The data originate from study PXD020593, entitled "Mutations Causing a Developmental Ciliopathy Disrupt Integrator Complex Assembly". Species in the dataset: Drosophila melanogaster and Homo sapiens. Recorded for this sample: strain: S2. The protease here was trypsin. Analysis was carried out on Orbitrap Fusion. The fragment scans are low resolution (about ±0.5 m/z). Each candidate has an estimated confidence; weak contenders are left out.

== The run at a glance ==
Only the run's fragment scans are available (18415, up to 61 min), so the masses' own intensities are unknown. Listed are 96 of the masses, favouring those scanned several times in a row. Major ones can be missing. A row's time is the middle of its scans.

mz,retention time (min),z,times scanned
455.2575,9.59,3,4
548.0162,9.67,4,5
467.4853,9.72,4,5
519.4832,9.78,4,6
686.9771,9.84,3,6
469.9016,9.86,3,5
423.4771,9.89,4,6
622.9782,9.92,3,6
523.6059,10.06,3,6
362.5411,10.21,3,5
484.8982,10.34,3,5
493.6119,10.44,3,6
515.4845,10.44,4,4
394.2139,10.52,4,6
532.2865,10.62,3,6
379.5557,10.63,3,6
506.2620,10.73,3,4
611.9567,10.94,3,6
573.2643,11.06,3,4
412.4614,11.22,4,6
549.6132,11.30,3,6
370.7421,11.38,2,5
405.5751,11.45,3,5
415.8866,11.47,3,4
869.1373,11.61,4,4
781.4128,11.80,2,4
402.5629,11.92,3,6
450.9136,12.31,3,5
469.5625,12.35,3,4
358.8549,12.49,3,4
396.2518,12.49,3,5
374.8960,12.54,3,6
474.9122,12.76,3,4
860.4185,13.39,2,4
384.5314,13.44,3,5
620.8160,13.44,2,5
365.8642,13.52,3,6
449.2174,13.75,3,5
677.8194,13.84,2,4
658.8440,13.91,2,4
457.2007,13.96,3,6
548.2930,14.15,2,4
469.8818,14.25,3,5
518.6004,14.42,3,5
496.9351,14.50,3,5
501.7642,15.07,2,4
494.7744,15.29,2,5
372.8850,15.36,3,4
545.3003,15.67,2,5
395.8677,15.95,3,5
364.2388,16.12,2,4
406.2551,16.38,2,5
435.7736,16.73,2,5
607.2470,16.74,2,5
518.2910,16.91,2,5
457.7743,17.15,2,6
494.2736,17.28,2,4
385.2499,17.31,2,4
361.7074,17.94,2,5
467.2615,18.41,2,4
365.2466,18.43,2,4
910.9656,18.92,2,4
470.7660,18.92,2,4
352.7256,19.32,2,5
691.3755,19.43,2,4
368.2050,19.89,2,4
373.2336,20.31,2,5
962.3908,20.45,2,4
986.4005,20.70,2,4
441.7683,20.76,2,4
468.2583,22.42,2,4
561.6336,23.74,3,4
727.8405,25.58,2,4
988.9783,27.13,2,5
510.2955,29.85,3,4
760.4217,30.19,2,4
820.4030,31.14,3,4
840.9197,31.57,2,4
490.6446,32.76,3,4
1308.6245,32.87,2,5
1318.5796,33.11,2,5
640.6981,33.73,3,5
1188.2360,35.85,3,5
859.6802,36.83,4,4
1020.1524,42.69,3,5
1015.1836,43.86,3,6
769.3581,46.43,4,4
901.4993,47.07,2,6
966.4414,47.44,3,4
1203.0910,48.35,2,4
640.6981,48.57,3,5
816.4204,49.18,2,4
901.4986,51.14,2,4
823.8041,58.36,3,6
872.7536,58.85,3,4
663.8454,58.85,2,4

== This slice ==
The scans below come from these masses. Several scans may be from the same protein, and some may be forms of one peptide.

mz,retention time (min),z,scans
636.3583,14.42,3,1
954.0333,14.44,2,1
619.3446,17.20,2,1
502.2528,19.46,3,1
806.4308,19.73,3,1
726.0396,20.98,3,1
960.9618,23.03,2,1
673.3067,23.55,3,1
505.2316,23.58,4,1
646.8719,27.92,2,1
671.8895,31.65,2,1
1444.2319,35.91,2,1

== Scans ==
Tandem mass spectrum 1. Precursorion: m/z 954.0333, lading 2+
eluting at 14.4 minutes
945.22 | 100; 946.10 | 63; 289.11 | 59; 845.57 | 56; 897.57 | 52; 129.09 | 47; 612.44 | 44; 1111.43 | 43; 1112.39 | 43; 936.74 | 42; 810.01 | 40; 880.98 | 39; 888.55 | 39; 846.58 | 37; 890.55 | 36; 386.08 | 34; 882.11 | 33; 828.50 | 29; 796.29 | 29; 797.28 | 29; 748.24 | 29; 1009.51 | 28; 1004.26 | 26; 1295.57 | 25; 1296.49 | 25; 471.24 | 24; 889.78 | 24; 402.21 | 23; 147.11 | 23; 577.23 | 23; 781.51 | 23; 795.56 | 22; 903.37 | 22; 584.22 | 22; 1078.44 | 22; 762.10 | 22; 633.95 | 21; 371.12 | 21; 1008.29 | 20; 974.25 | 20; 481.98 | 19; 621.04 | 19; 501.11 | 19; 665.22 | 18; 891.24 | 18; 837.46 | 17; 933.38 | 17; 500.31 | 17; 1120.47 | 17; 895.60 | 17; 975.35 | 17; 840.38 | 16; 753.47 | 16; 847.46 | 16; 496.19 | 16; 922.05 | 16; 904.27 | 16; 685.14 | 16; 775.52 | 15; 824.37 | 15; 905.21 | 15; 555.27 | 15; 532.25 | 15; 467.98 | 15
Identified fragments: [(129.09, "y1-H2O"), (147.11, "y1"), (289.11, "y3"), (386.08, "b3"), (402.21, "y4"), (471.24, "a4"), (584.22, "a5"), (612.44, "b5 or y11 2+"), (665.22, "b6-H2O"), (753.47, "b13 2+"), (796.29, "b7"), (810.01, "b14 2+"), (845.57, "b15 2+"), (880.98, "b16 2+ or y16-H2O 2+"), (903.37, "y8"), (904.27, "y8 13C"), (933.38, "b8"), (945.22, "parent-H2O 2+"), (1111.43, "y10"), (1295.57, "y12"), (1296.49, "y12 13C")]
Proposed sequence: KQELIALHAKEDEIAAK
Match confidence: confident
From: Large ribosomal subunit protein eL19 (RpL19, P36241)

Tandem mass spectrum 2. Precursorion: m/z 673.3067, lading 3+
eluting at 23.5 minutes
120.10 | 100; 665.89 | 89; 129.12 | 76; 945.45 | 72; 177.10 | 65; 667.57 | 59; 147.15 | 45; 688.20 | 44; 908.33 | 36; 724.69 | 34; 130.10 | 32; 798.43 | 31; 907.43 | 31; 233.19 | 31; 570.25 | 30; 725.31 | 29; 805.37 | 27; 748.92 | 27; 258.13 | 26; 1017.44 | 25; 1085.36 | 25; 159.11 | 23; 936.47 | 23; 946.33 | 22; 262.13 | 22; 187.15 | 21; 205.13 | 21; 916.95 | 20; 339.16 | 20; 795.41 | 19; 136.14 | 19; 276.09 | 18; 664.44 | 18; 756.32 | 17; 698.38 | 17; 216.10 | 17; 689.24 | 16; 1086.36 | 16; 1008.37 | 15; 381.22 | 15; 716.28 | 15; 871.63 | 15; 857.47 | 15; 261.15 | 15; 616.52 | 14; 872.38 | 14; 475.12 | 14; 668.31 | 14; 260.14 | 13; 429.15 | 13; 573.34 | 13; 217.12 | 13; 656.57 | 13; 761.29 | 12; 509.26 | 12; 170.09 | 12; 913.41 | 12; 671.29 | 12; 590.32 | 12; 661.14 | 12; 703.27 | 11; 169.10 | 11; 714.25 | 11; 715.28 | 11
Identified fragments: [(120.10, "Imm-F"), (129.12, "y1-H2O"), (147.15, "y1"), (169.10, "b2-NH3"), (258.13, "y2-H2O"), (276.09, "y2"), (429.15, "b5"), (570.25, "y4"), (573.34, "b7"), (665.89, "y10 2+"), (668.31, "y5-NH3"), (671.29, "b8-NH3"), (688.20, "b8"), (689.24, "b8 13C"), (724.69, "b14 2+"), (795.41, "y13 2+"), (798.43, "b15 2+"), (913.41, "y7"), (916.95, "y16 2+"), (936.47, "b17 2+ or y17-H2O 2+"), (945.45, "y17 2+")]
Proposed sequence: KGGADSGDFRNPMDFFEK
Match confidence: confident
From: DnaJ-like-2, isoform A (Droj2, Q9VFV9)

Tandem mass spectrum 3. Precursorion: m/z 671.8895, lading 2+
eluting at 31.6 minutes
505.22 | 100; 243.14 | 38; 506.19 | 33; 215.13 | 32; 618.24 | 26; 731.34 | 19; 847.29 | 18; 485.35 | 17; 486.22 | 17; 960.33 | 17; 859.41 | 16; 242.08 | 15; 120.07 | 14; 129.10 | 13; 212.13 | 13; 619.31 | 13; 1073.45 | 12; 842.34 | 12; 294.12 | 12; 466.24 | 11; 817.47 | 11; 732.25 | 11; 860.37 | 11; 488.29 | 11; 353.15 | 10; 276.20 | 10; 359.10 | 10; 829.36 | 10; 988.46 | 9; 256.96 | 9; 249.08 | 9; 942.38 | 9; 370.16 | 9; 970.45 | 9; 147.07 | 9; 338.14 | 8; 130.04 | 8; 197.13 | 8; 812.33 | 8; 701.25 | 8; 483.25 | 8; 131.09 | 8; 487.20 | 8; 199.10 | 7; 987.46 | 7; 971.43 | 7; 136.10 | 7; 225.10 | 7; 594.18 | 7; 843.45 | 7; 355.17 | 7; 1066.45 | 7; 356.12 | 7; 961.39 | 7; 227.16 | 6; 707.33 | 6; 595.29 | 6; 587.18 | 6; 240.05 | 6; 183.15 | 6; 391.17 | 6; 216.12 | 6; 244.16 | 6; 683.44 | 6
Identified fragments: [(120.07, "Imm-F"), (129.10, "y1-H2O"), (147.07, "y1"), (215.13, "a2"), (225.10, "b2-H2O"), (243.14, "b2"), (294.12, "y2"), (338.14, "b3-H2O"), (356.12, "b3"), (391.17, "y3-NH3"), (466.24, "b4-H2O"), (505.22, "y4"), (506.19, "y4 13C"), (594.18, "b5-H2O"), (618.24, "y5"), (619.31, "y5 13C"), (707.33, "b6-H2O"), (731.34, "y6"), (732.25, "y6 13C"), (859.41, "y7"), (860.37, "y7 13C"), (970.45, "y8-NH3"), (987.46, "y8")]
Proposed sequence: ELLQQLLPNFK
Match confidence: confident
From: General transcription factor IIH subunit 1 (Tfb1, Q960E8)

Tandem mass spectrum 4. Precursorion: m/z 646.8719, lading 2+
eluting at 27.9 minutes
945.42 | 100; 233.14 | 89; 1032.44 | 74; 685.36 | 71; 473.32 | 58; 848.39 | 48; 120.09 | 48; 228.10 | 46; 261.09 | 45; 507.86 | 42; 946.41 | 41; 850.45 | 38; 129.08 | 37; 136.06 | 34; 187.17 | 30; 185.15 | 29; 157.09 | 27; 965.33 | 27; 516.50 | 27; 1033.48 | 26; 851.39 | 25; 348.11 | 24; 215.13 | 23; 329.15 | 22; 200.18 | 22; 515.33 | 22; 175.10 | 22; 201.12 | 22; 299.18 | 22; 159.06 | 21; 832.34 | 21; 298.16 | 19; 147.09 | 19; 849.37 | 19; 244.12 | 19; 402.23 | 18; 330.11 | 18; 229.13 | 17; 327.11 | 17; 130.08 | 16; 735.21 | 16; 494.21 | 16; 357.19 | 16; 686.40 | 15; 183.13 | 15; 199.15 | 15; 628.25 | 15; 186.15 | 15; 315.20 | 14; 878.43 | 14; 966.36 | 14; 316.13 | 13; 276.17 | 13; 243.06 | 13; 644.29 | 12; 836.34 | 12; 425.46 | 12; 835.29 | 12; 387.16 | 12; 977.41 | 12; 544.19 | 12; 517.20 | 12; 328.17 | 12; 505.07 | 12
Identified fragments: [(120.09, "Imm-F"), (136.06, "Imm-Y"), (157.09, "y1-H2O"), (175.10, "y1"), (233.14, "a2"), (243.06, "b2-H2O"), (261.09, "b2"), (348.11, "b3"), (402.23, "y3"), (473.32, "y8 2+"), (515.33, "y4"), (628.25, "y5"), (685.36, "y6"), (686.40, "y6 13C"), (848.39, "y7"), (849.37, "y7 13C"), (945.42, "y8"), (946.41, "y8 13C"), (1032.44, "y9"), (1033.48, "y9 13C")]
Proposed sequence: IFSPYGLIVQR
Match confidence: confident
From: Protein sex-lethal (ssx, O76876)

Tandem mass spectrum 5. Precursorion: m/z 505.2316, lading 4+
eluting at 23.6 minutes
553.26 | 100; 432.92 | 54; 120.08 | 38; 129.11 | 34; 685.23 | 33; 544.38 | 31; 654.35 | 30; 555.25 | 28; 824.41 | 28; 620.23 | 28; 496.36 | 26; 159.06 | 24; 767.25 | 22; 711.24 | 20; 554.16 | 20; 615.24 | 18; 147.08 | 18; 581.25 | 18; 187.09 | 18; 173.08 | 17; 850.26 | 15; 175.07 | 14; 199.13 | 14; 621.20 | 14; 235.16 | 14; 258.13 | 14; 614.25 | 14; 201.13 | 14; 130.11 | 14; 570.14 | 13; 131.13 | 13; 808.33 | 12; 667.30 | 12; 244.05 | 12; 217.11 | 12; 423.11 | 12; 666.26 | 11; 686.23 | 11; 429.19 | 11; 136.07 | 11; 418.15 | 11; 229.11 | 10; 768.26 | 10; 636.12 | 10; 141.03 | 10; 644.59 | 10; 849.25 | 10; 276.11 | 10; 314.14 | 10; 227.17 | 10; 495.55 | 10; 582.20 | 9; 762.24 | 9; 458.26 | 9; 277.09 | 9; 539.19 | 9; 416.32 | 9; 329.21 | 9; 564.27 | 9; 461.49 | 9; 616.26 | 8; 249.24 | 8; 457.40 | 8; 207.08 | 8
Same neutral mass as scan 2, in a different charge state and at about the same time. Shared peaks include scan 2's b5, y1, y2 and y4.
Identified fragments: [(120.08, "Imm-F"), (129.11, "y1-H2O"), (147.08, "y1"), (276.11, "y2"), (314.14, "b4"), (418.15, "b9 2+"), (423.11, "y3"), (429.19, "b5"), (496.36, "b10 2+"), (544.38, "b11-H2O 2+"), (553.26, "b11 2+"), (555.25, "b7-H2O"), (570.14, "y4"), (667.30, "b13 2+ or y5-H2O"), (685.23, "y5"), (686.23, "y5 13C")]
Proposed sequence: KGGADSGDFRNPMDFFEK
Match confidence: confident
From: DnaJ-like-2, isoform A (Droj2, Q9VFV9)

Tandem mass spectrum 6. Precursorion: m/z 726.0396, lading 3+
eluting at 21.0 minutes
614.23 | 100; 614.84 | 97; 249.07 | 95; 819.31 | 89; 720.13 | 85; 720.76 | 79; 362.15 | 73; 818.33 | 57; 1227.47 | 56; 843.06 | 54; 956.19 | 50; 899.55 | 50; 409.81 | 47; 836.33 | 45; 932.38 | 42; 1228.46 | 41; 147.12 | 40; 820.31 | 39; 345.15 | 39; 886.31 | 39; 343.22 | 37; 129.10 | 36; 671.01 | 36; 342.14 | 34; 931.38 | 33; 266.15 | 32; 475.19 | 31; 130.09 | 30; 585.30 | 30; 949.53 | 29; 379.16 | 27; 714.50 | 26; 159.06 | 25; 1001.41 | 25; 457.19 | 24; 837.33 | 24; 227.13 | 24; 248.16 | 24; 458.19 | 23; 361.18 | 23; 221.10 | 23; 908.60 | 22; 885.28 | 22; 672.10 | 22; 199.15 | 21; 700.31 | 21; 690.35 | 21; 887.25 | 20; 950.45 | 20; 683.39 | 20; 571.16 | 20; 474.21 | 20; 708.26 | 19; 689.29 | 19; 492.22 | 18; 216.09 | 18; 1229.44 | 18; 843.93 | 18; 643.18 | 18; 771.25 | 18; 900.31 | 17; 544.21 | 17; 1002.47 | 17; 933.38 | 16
Identified fragments: [(129.10, "y1-H2O"), (147.12, "y1"), (159.06, "Imm-W"), (248.16, "b2-H2O"), (266.15, "b2"), (343.22, "y3"), (361.18, "b3-H2O"), (379.16, "b3"), (457.19, "y4"), (474.21, "b4-H2O"), (475.19, "b8 2+ or b4-NH3"), (492.22, "b4"), (585.30, "y5"), (614.23, "y10 2+"), (671.01, "y11 2+"), (683.39, "y6-NH3 or y17 3+"), (689.29, "b6-H2O"), (690.35, "b6-NH3"), (700.31, "y6"), (720.13, "parent-H2O 3+"), (818.33, "b7-H2O"), (836.33, "b7"), (837.33, "b7 13C"), (843.06, "y14 2+"), (886.31, "y7"), (887.25, "y7 13C"), (899.55, "y15 2+"), (908.60, "b15-H2O 2+"), (931.38, "b8-H2O"), (949.53, "b8"), (950.45, "b8 13C"), (956.19, "y16 2+"), (1001.41, "y8"), (1002.47, "y8 13C"), (1227.47, "y10"), (1228.46, "y10 13C")]
Proposed sequence: QHLLSQELPEDWDKNPVK
Match confidence: confident
From: Protein disulfide-isomerase (Pdi, P54399)

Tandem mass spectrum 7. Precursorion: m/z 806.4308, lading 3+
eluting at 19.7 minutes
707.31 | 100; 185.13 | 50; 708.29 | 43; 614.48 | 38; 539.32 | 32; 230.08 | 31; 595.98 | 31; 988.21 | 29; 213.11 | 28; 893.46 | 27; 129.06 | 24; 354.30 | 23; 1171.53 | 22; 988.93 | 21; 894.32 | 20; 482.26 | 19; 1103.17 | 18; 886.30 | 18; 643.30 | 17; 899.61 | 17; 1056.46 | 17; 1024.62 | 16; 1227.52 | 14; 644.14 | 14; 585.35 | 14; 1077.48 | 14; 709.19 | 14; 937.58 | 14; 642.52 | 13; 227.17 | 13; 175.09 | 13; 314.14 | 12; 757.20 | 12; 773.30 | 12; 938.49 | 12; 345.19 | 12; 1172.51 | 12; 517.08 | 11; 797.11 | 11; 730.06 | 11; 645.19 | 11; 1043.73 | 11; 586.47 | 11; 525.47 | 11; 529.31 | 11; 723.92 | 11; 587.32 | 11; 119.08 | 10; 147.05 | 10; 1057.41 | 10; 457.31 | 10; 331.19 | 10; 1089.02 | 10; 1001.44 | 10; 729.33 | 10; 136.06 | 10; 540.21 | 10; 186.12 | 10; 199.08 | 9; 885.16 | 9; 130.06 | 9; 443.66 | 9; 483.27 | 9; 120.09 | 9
Relative to scan 6, this peptide measures about 241.17 Da heavier. Recurring here: scan 6's y1, y4, y5, y7, y8, y10, y10 2+ and y15 2+. Shifted by that mass: scan 6's b7 to 1077.48 (b9 here).
Identified fragments: [(129.06, "y1-H2O"), (147.05, "y1"), (443.66, "y7 2+"), (457.31, "y4"), (539.32, "b9 2+"), (585.35, "y5"), (595.98, "b10 2+"), (614.48, "y10 2+"), (886.30, "y7"), (899.61, "y15 2+"), (1001.44, "y8"), (1024.62, "y17 2+"), (1077.48, "b9"), (1089.02, "y18 2+"), (1227.52, "y10")]
Proposed sequence: LKQHLLSQELPEDWDKNPVK
Match confidence: confident
From: Protein disulfide-isomerase (Pdi, P54399)

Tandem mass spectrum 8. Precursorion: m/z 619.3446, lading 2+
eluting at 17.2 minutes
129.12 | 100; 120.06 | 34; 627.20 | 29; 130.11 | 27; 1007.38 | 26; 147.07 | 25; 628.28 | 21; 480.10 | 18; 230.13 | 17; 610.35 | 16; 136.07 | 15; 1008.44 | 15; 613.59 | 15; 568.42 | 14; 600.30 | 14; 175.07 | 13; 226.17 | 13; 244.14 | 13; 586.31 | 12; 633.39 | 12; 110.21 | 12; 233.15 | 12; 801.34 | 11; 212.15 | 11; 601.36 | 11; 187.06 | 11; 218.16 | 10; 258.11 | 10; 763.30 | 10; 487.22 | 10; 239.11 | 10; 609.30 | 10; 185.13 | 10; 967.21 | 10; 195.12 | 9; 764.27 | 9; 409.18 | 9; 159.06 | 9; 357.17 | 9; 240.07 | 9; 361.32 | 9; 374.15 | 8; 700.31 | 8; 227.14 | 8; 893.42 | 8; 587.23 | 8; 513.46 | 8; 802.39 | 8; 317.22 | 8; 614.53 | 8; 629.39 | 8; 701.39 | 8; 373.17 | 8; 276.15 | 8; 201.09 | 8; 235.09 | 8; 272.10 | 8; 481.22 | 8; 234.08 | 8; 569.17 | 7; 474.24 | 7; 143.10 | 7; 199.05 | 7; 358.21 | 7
Identified fragments: no assignments
Proposed sequence: none found

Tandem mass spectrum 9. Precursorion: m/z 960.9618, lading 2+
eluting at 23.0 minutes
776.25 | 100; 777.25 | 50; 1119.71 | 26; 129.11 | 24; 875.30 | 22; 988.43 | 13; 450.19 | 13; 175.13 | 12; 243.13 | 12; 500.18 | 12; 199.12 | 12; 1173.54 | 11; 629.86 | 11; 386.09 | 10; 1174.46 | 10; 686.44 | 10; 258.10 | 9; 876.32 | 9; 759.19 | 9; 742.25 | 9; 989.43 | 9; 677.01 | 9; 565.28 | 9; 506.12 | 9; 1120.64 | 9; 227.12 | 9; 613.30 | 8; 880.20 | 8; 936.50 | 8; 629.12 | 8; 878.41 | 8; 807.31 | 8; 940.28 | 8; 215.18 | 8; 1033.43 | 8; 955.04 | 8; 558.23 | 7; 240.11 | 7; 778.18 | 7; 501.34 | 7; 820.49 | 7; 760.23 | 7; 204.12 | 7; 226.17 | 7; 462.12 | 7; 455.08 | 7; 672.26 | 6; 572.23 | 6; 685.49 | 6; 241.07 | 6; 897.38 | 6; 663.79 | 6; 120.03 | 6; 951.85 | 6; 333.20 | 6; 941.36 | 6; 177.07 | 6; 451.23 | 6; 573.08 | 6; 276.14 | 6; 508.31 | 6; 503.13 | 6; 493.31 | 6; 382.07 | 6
Identified fragments: [(120.03, "Imm-F"), (175.13, "y1"), (177.07, "a2"), (333.20, "b3"), (450.19, "y3"), (462.12, "b4"), (565.28, "y4"), (572.23, "b5-H2O"), (677.01, "b6"), (759.19, "y6-NH3"), (776.25, "y6"), (777.25, "y6 13C"), (875.30, "y7"), (876.32, "y7 13C"), (951.85, "parent-H2O 2+"), (988.43, "y8"), (989.43, "y8 13C"), (1173.54, "y10"), (1174.46, "y10 13C")]
Proposed sequence: GFQEQSAGQLVPNDFQR
Match confidence: confident
From: General transcription factor IIH subunit 1 (Tfb1, Q960E8)

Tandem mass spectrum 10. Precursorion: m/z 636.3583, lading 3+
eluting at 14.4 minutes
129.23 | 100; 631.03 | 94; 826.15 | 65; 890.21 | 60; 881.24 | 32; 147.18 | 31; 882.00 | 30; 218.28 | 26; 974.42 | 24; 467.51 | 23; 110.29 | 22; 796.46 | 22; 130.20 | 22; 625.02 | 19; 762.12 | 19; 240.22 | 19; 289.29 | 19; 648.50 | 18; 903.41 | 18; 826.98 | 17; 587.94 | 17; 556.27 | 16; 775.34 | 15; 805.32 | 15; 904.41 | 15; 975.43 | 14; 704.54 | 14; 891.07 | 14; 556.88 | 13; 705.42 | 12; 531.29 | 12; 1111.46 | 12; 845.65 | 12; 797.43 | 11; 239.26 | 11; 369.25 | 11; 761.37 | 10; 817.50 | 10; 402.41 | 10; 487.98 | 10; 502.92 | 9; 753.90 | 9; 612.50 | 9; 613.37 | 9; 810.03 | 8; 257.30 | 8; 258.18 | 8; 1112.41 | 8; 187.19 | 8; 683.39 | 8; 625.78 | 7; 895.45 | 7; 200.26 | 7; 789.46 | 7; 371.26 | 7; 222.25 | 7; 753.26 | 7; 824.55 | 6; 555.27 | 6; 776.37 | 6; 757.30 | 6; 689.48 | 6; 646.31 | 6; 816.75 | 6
Same neutral mass as scan 1, in a different charge state and at about the same time. The peaks in common include that scan's b13 2+, b14 2+, b15 2+, y1, y3, y4, y8 and y10.
Identified fragments: [(129.23, "b2 2+"), (147.18, "y1"), (218.28, "y2"), (289.29, "y3"), (369.25, "b3-NH3"), (371.26, "y10 3+"), (402.41, "y4"), (467.51, "b8 2+"), (487.98, "y9 2+"), (502.92, "b9 2+ or b13 3+"), (531.29, "y5"), (556.27, "y10 2+"), (646.31, "y6"), (648.50, "y12 2+"), (683.39, "b6"), (753.90, "b13 2+"), (757.30, "y7-H2O"), (761.37, "y14 2+"), (775.34, "y7"), (776.37, "y7 13C"), (796.46, "b7"), (797.43, "b7 13C"), (810.03, "b14 2+"), (826.15, "y15 2+"), (845.65, "b15 2+"), (881.24, "b16 2+"), (890.21, "y16 2+"), (903.41, "y8"), (974.42, "y9"), (975.43, "y9 13C"), (1111.46, "y10"), (1112.41, "y10 13C")]
Proposed sequence: KQELIALHAKEDEIAAK
Match confidence: confident
From: Large ribosomal subunit protein eL19 (RpL19, P36241)

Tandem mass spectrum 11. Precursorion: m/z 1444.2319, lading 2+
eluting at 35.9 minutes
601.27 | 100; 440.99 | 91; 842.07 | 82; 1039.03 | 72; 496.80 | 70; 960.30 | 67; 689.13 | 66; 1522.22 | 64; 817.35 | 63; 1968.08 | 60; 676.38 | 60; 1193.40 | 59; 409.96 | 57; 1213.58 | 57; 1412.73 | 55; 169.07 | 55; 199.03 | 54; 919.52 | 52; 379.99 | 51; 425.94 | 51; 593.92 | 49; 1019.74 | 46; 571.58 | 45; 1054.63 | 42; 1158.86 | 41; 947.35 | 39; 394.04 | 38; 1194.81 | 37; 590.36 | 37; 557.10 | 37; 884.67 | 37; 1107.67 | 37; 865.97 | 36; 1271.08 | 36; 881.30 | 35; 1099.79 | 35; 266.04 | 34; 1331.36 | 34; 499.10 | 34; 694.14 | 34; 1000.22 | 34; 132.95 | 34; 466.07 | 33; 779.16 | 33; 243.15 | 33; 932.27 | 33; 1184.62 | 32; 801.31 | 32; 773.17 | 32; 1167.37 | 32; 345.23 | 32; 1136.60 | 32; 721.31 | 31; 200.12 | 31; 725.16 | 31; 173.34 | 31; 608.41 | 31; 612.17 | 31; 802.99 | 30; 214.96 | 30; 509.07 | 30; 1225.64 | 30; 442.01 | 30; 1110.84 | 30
Identified fragments: no assignments
Proposed sequence: not identified

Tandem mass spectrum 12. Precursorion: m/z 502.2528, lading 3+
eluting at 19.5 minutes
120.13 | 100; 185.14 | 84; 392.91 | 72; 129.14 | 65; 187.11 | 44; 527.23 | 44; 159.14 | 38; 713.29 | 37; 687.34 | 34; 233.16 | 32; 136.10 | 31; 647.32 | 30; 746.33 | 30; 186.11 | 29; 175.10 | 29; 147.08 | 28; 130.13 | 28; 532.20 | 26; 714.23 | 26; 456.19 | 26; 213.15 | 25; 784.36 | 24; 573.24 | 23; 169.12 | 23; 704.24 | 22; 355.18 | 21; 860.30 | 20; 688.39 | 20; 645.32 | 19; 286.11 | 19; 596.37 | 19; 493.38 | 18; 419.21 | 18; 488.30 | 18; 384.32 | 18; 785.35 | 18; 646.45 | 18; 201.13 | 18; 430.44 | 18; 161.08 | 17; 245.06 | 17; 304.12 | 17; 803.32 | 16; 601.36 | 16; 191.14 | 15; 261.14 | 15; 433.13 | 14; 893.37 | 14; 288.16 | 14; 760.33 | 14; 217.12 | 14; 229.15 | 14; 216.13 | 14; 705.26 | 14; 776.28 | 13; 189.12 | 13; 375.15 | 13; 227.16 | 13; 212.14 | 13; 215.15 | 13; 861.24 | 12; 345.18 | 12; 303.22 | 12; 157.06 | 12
Identified fragments: [(120.13, "Imm-F"), (129.14, "y1-H2O"), (147.08, "y1"), (159.14, "Imm-W"), (185.14, "a2"), (213.15, "b2"), (286.11, "a3"), (355.18, "y3"), (456.19, "y4"), (527.23, "y5"), (596.37, "y10 2+"), (645.32, "b6"), (713.29, "y6"), (860.30, "y7"), (861.24, "y7 13C")]
Proposed sequence: VLTSDEFWATHAK
Match confidence: confident
From: General transcription factor IIH subunit 1 (Tfb1, Q960E8)

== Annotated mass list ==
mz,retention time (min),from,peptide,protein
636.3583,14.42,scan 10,KQELIALHAKEDEIAAK,RpL19
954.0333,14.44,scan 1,KQELIALHAKEDEIAAK,RpL19
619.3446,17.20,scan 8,unknown,-
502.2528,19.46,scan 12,VLTSDEFWATHAK,Tfb1
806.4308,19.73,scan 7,LKQHLLSQELPEDWDKNPVK,Pdi
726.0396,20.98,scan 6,QHLLSQELPEDWDKNPVK,Pdi
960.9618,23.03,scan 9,GFQEQSAGQLVPNDFQR,Tfb1
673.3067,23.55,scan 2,KGGADSGDFRNPMDFFEK,Droj2
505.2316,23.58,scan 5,KGGADSGDFRNPMDFFEK,Droj2
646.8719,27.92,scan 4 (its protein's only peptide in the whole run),IFSPYGLIVQR,ssx (rests on one peptide)
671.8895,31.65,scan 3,ELLQQLLPNFK,Tfb1
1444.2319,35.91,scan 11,unknown,-

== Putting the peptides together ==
- Scans 3, 9 and 12: 3 peptides of General transcription factor IIH subunit 1 (Tfb1, Q960E8). These scans cover residues 97-107, 139-151 and 478-494 of its 585 residues.
- Scans 6 and 7: 2 peptides of Protein disulfide-isomerase (Pdi, P54399). These scans cover residues 351-370 of its 496 residues.